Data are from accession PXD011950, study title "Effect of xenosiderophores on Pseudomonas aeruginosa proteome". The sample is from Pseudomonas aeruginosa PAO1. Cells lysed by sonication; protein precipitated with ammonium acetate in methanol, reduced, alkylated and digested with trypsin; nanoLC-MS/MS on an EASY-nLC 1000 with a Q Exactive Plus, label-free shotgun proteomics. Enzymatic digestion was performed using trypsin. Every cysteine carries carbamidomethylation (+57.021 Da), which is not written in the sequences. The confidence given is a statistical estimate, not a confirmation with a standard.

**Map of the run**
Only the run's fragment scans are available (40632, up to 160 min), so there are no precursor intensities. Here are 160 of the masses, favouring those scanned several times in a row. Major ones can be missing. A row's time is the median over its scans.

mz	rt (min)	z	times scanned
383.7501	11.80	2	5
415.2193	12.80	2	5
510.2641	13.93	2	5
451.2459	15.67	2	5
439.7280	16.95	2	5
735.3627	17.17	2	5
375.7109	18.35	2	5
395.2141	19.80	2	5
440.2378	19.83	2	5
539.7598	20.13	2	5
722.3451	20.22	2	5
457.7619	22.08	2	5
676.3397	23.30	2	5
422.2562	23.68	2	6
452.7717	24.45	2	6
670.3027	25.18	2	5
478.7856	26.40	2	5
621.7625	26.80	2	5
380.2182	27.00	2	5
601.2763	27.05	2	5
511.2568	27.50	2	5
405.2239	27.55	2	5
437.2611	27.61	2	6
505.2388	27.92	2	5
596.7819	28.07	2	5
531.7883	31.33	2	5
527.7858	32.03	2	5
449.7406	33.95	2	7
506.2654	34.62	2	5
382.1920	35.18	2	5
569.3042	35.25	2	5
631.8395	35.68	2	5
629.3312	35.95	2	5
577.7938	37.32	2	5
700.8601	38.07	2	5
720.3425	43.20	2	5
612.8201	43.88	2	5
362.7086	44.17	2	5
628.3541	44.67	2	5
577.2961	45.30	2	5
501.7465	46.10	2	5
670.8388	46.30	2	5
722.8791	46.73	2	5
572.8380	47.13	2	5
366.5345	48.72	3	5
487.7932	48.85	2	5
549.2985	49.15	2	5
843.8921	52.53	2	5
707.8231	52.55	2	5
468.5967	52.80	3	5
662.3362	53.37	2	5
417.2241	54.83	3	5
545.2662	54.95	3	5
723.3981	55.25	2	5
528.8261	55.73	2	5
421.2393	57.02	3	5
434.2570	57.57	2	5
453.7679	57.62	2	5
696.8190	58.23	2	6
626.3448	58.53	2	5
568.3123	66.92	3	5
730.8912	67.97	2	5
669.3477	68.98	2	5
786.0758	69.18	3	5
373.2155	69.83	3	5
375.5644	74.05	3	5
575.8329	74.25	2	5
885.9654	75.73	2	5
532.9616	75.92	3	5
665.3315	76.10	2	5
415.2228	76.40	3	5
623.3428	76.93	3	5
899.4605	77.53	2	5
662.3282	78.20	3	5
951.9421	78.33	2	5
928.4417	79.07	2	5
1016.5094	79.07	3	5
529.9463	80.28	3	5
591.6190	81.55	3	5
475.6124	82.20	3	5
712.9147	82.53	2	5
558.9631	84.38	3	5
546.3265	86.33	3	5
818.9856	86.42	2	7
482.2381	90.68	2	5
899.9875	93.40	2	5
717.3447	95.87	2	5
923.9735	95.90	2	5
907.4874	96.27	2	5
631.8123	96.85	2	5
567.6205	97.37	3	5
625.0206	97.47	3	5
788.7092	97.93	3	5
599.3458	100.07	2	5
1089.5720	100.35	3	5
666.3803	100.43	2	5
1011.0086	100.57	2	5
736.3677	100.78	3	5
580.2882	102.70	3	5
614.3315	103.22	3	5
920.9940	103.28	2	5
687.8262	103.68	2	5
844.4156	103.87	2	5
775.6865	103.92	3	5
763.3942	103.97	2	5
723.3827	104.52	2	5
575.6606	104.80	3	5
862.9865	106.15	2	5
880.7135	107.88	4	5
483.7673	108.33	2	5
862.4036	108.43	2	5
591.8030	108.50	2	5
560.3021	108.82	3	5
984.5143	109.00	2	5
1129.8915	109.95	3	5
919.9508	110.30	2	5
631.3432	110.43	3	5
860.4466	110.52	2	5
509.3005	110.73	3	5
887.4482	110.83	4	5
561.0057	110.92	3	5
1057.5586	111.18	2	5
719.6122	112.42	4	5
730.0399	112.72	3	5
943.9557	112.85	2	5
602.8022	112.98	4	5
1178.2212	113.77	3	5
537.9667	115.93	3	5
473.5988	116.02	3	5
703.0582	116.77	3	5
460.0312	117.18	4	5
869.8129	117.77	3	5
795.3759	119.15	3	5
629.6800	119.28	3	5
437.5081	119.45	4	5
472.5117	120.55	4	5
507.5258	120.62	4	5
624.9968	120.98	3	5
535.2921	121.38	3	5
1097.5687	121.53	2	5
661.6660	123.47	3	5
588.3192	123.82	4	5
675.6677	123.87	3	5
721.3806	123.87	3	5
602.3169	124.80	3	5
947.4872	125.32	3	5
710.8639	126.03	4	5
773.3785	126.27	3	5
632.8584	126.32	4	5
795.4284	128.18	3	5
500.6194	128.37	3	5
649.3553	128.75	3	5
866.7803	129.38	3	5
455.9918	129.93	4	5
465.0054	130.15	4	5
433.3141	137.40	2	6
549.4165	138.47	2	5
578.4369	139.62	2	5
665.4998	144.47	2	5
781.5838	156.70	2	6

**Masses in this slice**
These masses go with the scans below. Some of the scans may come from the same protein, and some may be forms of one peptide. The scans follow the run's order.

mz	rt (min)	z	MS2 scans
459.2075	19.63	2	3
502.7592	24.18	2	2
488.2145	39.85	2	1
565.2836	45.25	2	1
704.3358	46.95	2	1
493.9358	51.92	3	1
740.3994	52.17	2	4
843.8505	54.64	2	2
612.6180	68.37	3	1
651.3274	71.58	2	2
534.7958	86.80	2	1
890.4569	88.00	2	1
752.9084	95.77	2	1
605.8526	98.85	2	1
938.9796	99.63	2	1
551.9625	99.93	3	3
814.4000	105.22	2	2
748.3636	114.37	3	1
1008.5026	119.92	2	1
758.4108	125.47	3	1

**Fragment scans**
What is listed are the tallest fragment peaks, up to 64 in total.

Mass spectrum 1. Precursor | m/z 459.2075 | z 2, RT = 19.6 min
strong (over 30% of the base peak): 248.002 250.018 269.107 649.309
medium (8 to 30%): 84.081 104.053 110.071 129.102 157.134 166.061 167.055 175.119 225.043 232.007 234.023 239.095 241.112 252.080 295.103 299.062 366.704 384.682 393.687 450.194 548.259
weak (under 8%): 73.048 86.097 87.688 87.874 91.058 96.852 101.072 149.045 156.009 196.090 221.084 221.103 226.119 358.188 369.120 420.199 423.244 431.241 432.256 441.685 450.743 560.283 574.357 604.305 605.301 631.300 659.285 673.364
Fragment matches: no assignments
Putative peptide: not identified

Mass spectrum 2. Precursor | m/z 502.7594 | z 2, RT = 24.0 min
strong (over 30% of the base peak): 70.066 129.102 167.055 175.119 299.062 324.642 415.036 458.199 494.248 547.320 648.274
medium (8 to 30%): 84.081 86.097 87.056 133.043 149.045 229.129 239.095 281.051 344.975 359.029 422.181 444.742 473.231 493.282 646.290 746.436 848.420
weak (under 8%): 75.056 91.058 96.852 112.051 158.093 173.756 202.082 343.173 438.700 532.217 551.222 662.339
Fragment matches: 86.097 is immonium L/I; 158.093 is y1-NH3; 175.119 is y1; 229.129 is y2-NH3; 343.173 is b3; 458.199 is b4; 494.248 is p-NH3²⁺; 547.320 is y5; 646.290 is b6; 662.339 is y6; 848.420 is y8
Putative peptide: RADDSTLAR - very strong, 99%
Protein: P-type Zn(2+) transporter (PA3690, Q9HXV0)

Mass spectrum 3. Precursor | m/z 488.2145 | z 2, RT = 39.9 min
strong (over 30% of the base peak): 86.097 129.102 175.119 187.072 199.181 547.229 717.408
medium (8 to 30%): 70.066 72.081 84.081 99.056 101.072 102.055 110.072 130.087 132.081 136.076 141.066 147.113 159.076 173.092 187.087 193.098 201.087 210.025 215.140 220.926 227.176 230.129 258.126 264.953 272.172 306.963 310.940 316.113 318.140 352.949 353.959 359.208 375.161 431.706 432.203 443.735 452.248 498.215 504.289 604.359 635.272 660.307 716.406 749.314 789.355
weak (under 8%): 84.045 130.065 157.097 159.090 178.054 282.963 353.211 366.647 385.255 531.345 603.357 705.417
Fragment matches: 70.066 is immonium P; 84.045 is immonium E-H2O; 86.097 is immonium L/I; 102.055 is immonium E; 159.076 is a2; 175.119 is y1; 187.072 is b2; 272.172 is y2; 316.113 is b3; 432.203 is y3; 547.229 is y4; 660.307 is y5; 789.355 is y6
Putative peptide: ADELDCPR - very strong, 99%
Protein: Alanine racemase, catabolic (dadX, Q9HTQ2)

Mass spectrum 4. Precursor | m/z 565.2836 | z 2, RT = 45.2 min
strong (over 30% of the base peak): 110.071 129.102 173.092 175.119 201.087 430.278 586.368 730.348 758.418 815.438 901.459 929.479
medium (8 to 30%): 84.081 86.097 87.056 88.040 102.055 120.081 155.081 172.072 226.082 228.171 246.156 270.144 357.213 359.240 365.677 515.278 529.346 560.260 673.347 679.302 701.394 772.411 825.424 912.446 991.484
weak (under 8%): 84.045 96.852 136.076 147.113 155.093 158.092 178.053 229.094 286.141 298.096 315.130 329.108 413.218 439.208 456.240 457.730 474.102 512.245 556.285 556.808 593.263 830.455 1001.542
Fragment matches: 84.045 is immonium E-H2O; 86.097 is immonium L/I; 87.056 is immonium N; 88.040 is immonium D; 102.055 is immonium E; 158.092 is y1-NH3; 172.072 is internal-NG; 173.092 is a2; 175.119 is y1; 201.087 is b2; 229.094 is internal-NGG; 246.156 is y2; 315.130 is b3; 359.240 is y3; 430.278 is y4; 456.240 is y10-H2O²⁺; 529.346 is y5; 586.368 is y6; 701.394 is y7; 758.418 is y8; 815.438 is y9; 912.446 is y10-NH3; 929.479 is y10
Putative peptide: AENGGDGVALAR - very strong, 99%
Protein: Protein PilH (pilH, P43501)

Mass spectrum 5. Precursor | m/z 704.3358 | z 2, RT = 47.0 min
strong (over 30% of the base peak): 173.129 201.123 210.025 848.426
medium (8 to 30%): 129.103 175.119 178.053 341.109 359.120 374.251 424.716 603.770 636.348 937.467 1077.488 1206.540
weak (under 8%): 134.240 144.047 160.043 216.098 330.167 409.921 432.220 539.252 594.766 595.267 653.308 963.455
Fragment matches: 173.129 is a2; 175.119 is y1; 201.123 is b2; 330.167 is b3; 341.109 is internal-END-H2O; 359.120 is internal-END; 374.251 is y3; 424.716 is y7²⁺; 539.252 is y9²⁺; 594.766 is y10-H2O²⁺; 595.267 is y10-H2O²⁺ 13C; 603.770 is y10²⁺; 636.348 is y5; 653.308 is y11²⁺; 848.426 is y7; 963.455 is y8; 1077.488 is y9; 1206.540 is y10
Putative peptide: TVENDPDFDKAR selected as M+1 - very strong, 99%
Protein: Helicase ATP-binding domain-containing protein (PA2732, Q9I0B0)

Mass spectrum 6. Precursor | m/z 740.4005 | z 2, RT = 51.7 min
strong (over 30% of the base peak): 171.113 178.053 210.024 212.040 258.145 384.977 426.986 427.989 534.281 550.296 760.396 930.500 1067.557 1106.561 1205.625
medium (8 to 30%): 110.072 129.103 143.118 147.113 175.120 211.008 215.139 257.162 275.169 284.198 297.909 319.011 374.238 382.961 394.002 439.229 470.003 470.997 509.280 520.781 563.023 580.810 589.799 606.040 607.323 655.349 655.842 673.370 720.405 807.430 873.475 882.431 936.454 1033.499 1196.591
Fragment matches: 110.072 is immonium H; 129.103 is y1-H2O; 143.118 is a2; 147.113 is y1; 171.113 is b2; 257.162 is y2-H2O; 258.145 is y2-NH3; 275.169 is y2; 284.198 is b3; 374.238 is y3; 534.281 is y11²⁺; 550.296 is b5; 589.799 is y12-H2O²⁺; 607.323 is b6; 655.349 is y13²⁺; 673.370 is y7; 720.405 is b7; 760.396 is y8; 807.430 is b8; 873.475 is y9; 930.500 is y10; 1067.557 is y11; 1106.561 is b12; 1196.591 is y12; 1205.625 is b13
Putative peptide: AVLEHGLSGGGQVQK - very strong, 99%
Protein: Histidine--tRNA ligase (hisS, Q9HXJ5)

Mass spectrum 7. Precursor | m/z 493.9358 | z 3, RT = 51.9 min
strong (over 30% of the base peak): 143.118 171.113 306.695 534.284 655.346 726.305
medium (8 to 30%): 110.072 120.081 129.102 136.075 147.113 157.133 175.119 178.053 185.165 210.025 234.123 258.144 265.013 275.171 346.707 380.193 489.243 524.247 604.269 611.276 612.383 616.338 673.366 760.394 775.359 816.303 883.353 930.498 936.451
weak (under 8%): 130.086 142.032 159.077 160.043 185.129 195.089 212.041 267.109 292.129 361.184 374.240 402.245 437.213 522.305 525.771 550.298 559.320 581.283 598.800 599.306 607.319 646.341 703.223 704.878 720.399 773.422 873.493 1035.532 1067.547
The same neutral mass as scan 6, in a different charge state and at about the same time. Recurring here: that scan's y1, y2, y3, y7, y8, y10, y11²⁺ and y13²⁺.
Fragment matches: 110.072 is immonium H; 129.102 is y1-H2O; 130.086 is y1-NH3; 143.118 is a2; 147.113 is y1; 171.113 is b2; 195.089 is internal-HG; 258.144 is y2-NH3; 267.109 is internal-EH; 275.171 is y2; 374.240 is y3; 380.193 is internal-LEH; 437.213 is internal-LEHG; 522.305 is a5; 525.771 is y11-NH3²⁺; 534.284 is y11²⁺; 550.298 is b5; 559.320 is y5; 598.800 is y12²⁺; 607.319 is b6; 616.338 is y6; 646.341 is y13-H2O²⁺; 655.346 is y13²⁺; 673.366 is y7; 704.878 is y14²⁺; 720.399 is b7; 760.394 is y8; 930.498 is y10
Putative peptide: AVLEHGLSGGGQVQK - very strong, 99%
Protein: Histidine--tRNA ligase (hisS, Q9HXJ5)
Likely also present: NFDSYGER [z=2] - 175.119 is y1; 361.184 is y3; 524.247 is y4; 611.276 is y5; 726.305 is y6

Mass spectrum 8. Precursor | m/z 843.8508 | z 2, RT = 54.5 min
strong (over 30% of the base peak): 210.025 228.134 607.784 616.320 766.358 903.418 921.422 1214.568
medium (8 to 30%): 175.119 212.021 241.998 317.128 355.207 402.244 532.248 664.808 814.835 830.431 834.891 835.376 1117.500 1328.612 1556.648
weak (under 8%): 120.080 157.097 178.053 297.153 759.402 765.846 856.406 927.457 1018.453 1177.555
Fragment matches: no assignments
Putative peptide: no confident match
Several fragments fit a peptide of similar m/z: GVAMNPVDHPHGGGEGR [z=2] - 157.097 is b2; 175.119 is y1; 228.134 is b3; 532.248 is y6; 766.358 is y8; 903.418 is y9; 921.422 is b9; 1214.568 is y12; 1328.612 is y13

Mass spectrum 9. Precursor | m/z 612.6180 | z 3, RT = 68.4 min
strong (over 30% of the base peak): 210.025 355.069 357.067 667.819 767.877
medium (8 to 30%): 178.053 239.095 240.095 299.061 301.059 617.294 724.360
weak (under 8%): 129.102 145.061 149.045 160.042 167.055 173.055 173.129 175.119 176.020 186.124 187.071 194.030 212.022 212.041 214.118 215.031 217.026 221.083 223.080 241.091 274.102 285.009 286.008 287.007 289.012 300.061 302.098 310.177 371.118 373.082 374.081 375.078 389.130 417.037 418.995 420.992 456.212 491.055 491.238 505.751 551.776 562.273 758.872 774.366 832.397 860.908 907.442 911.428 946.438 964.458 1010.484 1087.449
Fragment matches: 145.061 is a2; 173.055 is b2; 175.119 is y1; 274.102 is a3; 302.098 is b3; 371.118 is b4-H2O; 389.130 is b4; 491.238 is y4; 551.776 is y10²⁺; 562.273 is y5; 617.294 is y11²⁺; 667.819 is y12²⁺; 724.360 is y13²⁺; 758.872 is y14-H2O²⁺; 767.877 is y14²⁺; 832.397 is y15²⁺; 860.908 is y16²⁺; 946.438 is y9
Putative peptide: N(deam)GESLTMRPEGTAGCVR - very strong, 99%
Protein: Histidine--tRNA ligase (hisS, Q9HXJ5)

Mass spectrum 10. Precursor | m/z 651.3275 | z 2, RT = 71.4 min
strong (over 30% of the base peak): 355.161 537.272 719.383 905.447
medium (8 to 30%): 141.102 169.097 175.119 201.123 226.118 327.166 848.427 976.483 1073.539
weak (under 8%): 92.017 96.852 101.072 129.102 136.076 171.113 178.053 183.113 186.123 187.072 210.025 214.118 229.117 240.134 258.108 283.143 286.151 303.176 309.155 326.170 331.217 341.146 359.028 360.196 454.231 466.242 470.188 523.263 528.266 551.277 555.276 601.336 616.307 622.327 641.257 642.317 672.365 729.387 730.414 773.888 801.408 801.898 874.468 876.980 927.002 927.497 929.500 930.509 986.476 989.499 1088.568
Fragment matches: 136.076 is immonium Y; 141.102 is internal-PA-CO; 169.097 is internal-PA; 175.119 is y1; 187.072 is internal-GE; 201.123 is a2; 226.118 is internal-PAG; 229.117 is b2; 258.108 is internal-AGE; 286.151 is y3-NH3; 303.176 is y3; 326.170 is b3; 355.161 is internal-PAGE; 360.196 is y7²⁺; 454.231 is b5; 466.242 is y4; 523.263 is y5; 528.266 is y11-H2O²⁺; 537.272 is y11²⁺; 622.327 is y6; 642.317 is p-H2O²⁺; 719.383 is y7; 848.427 is y8; 905.447 is y9; 976.483 is y10; 1073.539 is y11
Putative peptide: DLPAGEPVGYGAR - very strong, 99%
Protein: Alanine racemase, catabolic (dadX, Q9HTQ2)

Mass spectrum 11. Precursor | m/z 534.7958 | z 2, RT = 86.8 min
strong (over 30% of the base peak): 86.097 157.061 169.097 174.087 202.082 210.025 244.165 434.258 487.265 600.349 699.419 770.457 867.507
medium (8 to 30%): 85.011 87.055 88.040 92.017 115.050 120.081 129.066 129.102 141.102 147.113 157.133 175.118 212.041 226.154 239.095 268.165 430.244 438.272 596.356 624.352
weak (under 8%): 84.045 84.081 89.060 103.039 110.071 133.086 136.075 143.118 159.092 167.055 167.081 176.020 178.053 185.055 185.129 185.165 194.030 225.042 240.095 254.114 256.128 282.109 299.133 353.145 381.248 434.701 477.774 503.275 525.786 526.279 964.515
Fragment matches: 84.081 is immonium K-NH3; 86.097 is immonium L/I; 87.055 is a1; 129.102 is y1-H2O; 141.102 is internal-PA-CO; 147.113 is y1; 159.092 is immonium W; 169.097 is internal-PA; 174.087 is a2; 185.055 is b2-NH3; 202.082 is b2; 226.154 is y2-H2O; 244.165 is y2; 256.128 is internal-SPA; 268.165 is internal-PAV; 282.109 is b3-NH3; 299.133 is b3; 353.145 is b4-NH3; 381.248 is internal-PAVL; 430.244 is y3; 434.258 is y8²⁺; 438.272 is internal-PAVLG; 477.774 is y9²⁺; 487.265 is y4; 525.786 is p-H2O²⁺; 526.279 is p-NH3²⁺; 600.349 is y5; 624.352 is internal-PAVLGW; 699.419 is y6; 770.457 is y7; 867.507 is y8
Putative peptide: NSPAVLGWPK - very strong, 99%
Protein: Alanine racemase, catabolic (dadX, Q9HTQ2)

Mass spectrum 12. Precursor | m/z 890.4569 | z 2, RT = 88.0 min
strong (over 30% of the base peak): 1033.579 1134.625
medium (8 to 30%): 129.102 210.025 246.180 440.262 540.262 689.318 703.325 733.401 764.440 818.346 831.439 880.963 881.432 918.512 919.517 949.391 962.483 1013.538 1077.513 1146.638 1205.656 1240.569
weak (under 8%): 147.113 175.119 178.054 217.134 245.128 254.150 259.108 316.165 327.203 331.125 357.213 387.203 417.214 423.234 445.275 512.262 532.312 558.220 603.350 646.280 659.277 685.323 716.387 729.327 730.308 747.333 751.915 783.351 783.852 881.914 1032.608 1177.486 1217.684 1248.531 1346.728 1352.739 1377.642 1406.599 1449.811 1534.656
Fragment matches: 175.119 is y1; 217.134 is internal-PF-CO; 245.128 is internal-PF; 316.165 is internal-PFA; 331.125 is b3; 417.214 is internal-PFAT; 423.234 is y4-NH3; 440.262 is y4; 558.220 is b5-NH3; 646.280 is b6; 716.387 is y14-H2O²⁺; 729.327 is b7-H2O; 730.308 is b7-NH3; 747.333 is b7; 764.440 is y7; 918.512 is y9-H2O; 1033.579 is y10; 1134.625 is y11; 1205.656 is y12; 1352.739 is y13
Putative peptide: TDNPFATPTAPVQPPAR - very strong, 99%
Protein: Transmembrane protein (PA0064, Q9I768)
Likely also present: LTGMHYDMPMASAQVK [z=2] - 147.113 is y1; 246.180 is y2; 445.275 is y4; 532.312 is y5; 540.262 is b5; 603.350 is y6; 703.325 is b6; 818.346 is b7; 831.439 is y8; 949.391 is b8; 962.483 is y9; 1077.513 is y10; 1177.486 is b10; 1240.569 is y11; 1406.599 is b13; 1534.656 is b14

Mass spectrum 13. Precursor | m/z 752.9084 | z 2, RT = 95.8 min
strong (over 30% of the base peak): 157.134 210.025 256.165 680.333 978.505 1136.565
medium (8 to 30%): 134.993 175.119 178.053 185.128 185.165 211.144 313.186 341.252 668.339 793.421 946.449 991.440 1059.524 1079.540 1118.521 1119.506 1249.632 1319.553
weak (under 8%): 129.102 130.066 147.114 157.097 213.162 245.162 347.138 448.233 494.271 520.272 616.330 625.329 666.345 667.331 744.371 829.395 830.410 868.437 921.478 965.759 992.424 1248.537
Fragment matches: 129.102 is a2; 157.097 is b2; 175.119 is y1; 256.165 is b3; 494.271 is y4; 616.330 is y12-H2O²⁺; 625.329 is y12²⁺; 666.345 is y13-NH3²⁺; 680.333 is y6; 793.421 is y7; 921.478 is y8; 978.505 is y9; 1079.540 is y10; 1136.565 is y11
Putative peptide: VGVIGTGQIGETFAR - very strong, 99%
Protein: D-lactate dehydrogenase (Fermentative) (ldhA, Q9I530)

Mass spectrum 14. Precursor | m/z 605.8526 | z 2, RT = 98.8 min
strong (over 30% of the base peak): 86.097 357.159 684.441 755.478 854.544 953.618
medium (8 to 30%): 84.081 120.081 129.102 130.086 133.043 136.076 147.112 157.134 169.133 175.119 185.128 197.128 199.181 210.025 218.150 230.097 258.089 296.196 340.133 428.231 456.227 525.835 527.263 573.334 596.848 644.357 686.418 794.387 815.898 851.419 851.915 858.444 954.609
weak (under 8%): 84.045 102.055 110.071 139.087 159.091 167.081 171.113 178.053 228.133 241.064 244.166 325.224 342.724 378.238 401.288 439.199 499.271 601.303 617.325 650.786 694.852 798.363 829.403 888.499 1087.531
Fragment matches: 86.097 is immonium L/I; 133.043 is a1; 169.133 is internal-PV-CO; 171.113 is internal-VA; 175.119 is y1; 197.128 is internal-PV; 230.097 is a2; 258.089 is b2; 296.196 is internal-PVV; 342.724 is y6²⁺; 357.159 is b3; 378.238 is y7²⁺; 428.231 is a4; 456.227 is b4; 499.271 is a5; 525.835 is y10²⁺; 527.263 is b5; 596.848 is p-H2O²⁺; 684.441 is y6; 755.478 is y7; 854.544 is y8; 953.618 is y9
Putative peptide: CPVVAPLSVLR - very strong, 99%
Protein: Exodeoxyribonuclease I (sbcB, Q9HW85)

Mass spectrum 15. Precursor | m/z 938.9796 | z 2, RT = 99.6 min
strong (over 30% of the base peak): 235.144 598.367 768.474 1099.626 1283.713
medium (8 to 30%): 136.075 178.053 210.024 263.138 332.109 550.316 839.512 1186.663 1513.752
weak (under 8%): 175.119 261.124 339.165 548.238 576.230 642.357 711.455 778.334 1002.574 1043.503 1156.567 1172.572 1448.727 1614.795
Fragment matches: 136.075 is immonium Y; 175.119 is y1; 235.144 is a2; 261.124 is internal-PY; 263.138 is b2; 332.109 is internal-TDD; 550.316 is y10²⁺; 576.230 is b5-H2O; 598.367 is y5; 642.357 is y12²⁺; 711.455 is y6; 768.474 is y7; 778.334 is b7; 839.512 is y8; 1002.574 is y9; 1099.626 is y10; 1186.663 is y11; 1283.713 is y12; 1513.752 is y14; 1614.795 is y15
Putative peptide: VYTDDPSPYAGLPVQVR - very strong, 99%
Protein: Nucleotide-diphospho-sugar transferase (PA0429, Q9I688)

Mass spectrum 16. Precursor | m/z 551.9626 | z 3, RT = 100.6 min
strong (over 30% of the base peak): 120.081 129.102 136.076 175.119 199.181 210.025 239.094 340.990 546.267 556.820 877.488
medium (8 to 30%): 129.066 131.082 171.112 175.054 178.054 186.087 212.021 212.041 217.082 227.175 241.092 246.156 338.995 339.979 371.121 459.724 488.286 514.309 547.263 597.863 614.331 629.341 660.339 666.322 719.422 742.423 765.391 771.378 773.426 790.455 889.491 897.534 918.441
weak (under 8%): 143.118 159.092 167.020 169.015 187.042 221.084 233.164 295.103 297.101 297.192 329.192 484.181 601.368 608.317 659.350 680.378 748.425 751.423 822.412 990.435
Fragment matches: 120.081 is immonium F; 175.119 is y1; 329.192 is y3; 514.309 is y5; 629.341 is y6; 666.322 is b7; 742.423 is y7; 765.391 is b8; 889.491 is y8
Putative peptide: HAADGTLVFIDGKPGR - strong, 90%
Protein: Alanine racemase, catabolic (dadX, Q9HTQ2)

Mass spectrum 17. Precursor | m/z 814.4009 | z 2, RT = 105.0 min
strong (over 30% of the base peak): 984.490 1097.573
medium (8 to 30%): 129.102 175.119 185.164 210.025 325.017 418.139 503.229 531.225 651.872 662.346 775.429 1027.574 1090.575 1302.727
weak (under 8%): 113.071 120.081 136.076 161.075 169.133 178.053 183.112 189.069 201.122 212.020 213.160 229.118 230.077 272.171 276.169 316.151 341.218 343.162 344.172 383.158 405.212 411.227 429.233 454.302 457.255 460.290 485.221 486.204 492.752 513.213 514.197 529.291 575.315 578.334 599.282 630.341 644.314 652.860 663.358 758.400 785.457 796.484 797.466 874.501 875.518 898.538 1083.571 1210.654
Fragment matches: 161.075 is a2; 175.119 is y1; 189.069 is b2; 201.122 is internal-DI-CO; 229.118 is internal-DI; 230.077 is internal-ND; 343.162 is internal-NDI; 344.172 is y2-NH3; 418.139 is b4; 492.752 is y8²⁺; 503.229 is a5; 513.213 is b5-H2O; 514.197 is b5-NH3; 529.291 is y4; 531.225 is b5; 630.341 is y5; 644.314 is b6; 663.358 is y11²⁺; 758.400 is y6; 984.490 is y8; 1097.573 is y9; 1210.654 is y10
Putative peptide: GMNDILPEQTPAWR - very strong, 99%
Protein: Histidine--tRNA ligase (hisS, Q9HXJ5)

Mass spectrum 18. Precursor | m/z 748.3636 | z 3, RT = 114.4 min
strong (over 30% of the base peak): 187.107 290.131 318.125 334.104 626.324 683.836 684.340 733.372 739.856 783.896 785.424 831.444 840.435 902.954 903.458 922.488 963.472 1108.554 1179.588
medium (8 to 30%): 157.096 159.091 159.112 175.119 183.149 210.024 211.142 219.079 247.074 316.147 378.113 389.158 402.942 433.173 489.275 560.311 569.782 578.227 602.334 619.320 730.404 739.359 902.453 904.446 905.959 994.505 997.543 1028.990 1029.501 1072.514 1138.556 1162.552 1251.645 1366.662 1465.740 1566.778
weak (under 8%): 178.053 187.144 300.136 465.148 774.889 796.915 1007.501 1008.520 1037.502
Fragment matches: 159.112 is a2; 175.119 is y1; 187.107 is b2; 219.079 is internal-SM; 247.074 is internal-MD; 300.136 is b3-H2O; 316.147 is internal-TVD; 334.104 is internal-SMD; 378.113 is internal-MDM; 433.173 is b4; 465.148 is internal-SMDM; 489.275 is y5; 560.311 is y6; 569.782 is y11²⁺; 626.324 is y12²⁺; 683.836 is y13²⁺; 684.340 is y13²⁺ 13C; 733.372 is y14²⁺; 774.889 is y15-H2O²⁺; 783.896 is y15²⁺; 785.424 is y8; 840.435 is y16²⁺; 905.959 is y17²⁺; 922.488 is y9; 963.472 is y18²⁺; 1028.990 is y19²⁺; 1037.502 is y10; 1072.514 is y20²⁺; 1138.556 is y11; 1251.645 is y12; 1366.662 is y13; 1465.740 is y14; 1566.778 is y15
Putative peptide: VSMDMLTVDLTDHPQAGLGSR - very strong, 99%
Protein: Alanine racemase, catabolic (dadX, Q9HTQ2)

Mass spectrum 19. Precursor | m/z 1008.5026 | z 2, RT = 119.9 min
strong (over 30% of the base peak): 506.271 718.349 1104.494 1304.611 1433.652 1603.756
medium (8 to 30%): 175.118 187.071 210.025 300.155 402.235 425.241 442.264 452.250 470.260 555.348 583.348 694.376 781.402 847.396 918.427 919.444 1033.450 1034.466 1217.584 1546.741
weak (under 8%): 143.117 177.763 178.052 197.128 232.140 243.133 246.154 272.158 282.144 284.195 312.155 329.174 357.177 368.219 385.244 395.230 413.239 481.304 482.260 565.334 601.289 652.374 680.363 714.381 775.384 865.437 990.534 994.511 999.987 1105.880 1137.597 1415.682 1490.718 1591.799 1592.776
Fragment matches: 175.118 is y1; 187.071 is b2; 243.133 is internal-LE; 246.154 is y2; 272.158 is a3; 282.144 is b3-H2O; 284.195 is internal-GLL; 300.155 is b3; 385.244 is a4; 395.230 is b4-H2O; 413.239 is b4; 442.264 is a5; 452.250 is b5-H2O; 470.260 is b5; 506.271 is y4; 555.348 is a6; 565.334 is b6-H2O; 583.348 is b6; 694.376 is b7-H2O; 718.349 is y6; 781.402 is b8-H2O; 847.396 is y7; 918.427 is y8; 999.987 is p-NH3²⁺; 1033.450 is y9; 1104.494 is y10; 1217.584 is y11; 1304.611 is y12; 1433.652 is y13; 1546.741 is y14; 1603.756 is y15
Putative peptide: EGLLGLESIADAEPDPYAR - very strong, 99%
Protein: MotC (motC, G3XD73)

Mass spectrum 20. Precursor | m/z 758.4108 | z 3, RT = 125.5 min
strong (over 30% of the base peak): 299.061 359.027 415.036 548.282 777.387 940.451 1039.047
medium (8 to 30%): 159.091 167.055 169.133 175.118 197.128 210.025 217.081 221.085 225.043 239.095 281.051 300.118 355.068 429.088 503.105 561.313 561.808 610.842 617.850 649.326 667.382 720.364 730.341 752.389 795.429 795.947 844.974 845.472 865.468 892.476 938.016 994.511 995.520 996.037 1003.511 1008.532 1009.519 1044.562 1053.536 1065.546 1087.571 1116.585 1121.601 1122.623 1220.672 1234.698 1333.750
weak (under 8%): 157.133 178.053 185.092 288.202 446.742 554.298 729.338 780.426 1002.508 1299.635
Fragment matches: 159.091 is immonium W; 169.133 is a2; 175.118 is y1; 185.092 is internal-PS; 197.128 is b2; 300.118 is internal-PSD; 548.282 is y4; 554.298 is b10²⁺; 610.842 is b11²⁺; 649.326 is y5; 667.382 is b12²⁺; 720.364 is y6; 777.387 is y7; 844.974 is y15²⁺; 845.472 is y15²⁺ 13C; 938.016 is y16²⁺; 940.451 is y8; 994.511 is b9; 995.520 is y17²⁺; 1039.047 is y18²⁺; 1053.536 is y9; 1087.571 is y19²⁺; 1220.672 is b11; 1333.750 is b12
Putative peptide: VPSDWVRPGILLYGATPFER - very strong, 99%
Protein: Alanine racemase, catabolic (dadX, Q9HTQ2)

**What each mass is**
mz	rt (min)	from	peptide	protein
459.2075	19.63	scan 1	no label	-
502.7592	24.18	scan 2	RADDSTLAR	P-type Zn(2+) transporter (Q9HXV0)
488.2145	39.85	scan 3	ADELDCPR	dadX
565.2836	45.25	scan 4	AENGGDGVALAR	pilH
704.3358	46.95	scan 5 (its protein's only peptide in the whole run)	TVENDPDFDKAR selected as M+1	Helicase ATP-binding domain-containing protein (Q9I0B0) (rests on one peptide)
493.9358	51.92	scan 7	AVLEHGLSGGGQVQK	hisS
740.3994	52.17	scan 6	AVLEHGLSGGGQVQK	hisS
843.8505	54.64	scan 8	no label	-
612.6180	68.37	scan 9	N(deam)GESLTMRPEGTAGCVR	hisS
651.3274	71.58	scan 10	DLPAGEPVGYGAR	dadX
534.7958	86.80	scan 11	NSPAVLGWPK	dadX
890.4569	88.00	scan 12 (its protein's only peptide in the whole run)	TDNPFATPTAPVQPPAR	Transmembrane protein (Q9I768) (rests on one peptide)
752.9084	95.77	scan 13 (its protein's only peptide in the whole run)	VGVIGTGQIGETFAR	ldhA (rests on one peptide)
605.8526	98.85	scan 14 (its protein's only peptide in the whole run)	CPVVAPLSVLR	sbcB (rests on one peptide)
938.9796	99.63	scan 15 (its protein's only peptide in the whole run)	VYTDDPSPYAGLPVQVR	Nucleotide-diphospho-sugar transferase (Q9I688) (rests on one peptide)
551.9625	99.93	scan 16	HAADGTLVFIDGKPGR	dadX
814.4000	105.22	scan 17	GMNDILPEQTPAWR	hisS
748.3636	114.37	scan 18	VSMDMLTVDLTDHPQAGLGSR	dadX
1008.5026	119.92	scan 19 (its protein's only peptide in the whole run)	EGLLGLESIADAEPDPYAR	motC (rests on one peptide)
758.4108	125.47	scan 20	VPSDWVRPGILLYGATPFER	dadX

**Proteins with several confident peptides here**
- Scans 3, 10, 11, 16, 18 and 20: 6 peptides of Alanine racemase, catabolic (dadX, Q9HTQ2). These scans cover residues 162-169, 192-221, 244-256, 279-294 and 299-319 of its 357 residues.
- Scans 6, 7, 9 and 17: 3 peptides of Histidine--tRNA ligase (hisS, Q9HXJ5). These scans cover residues 10-23 and 74-105 of its 429 residues.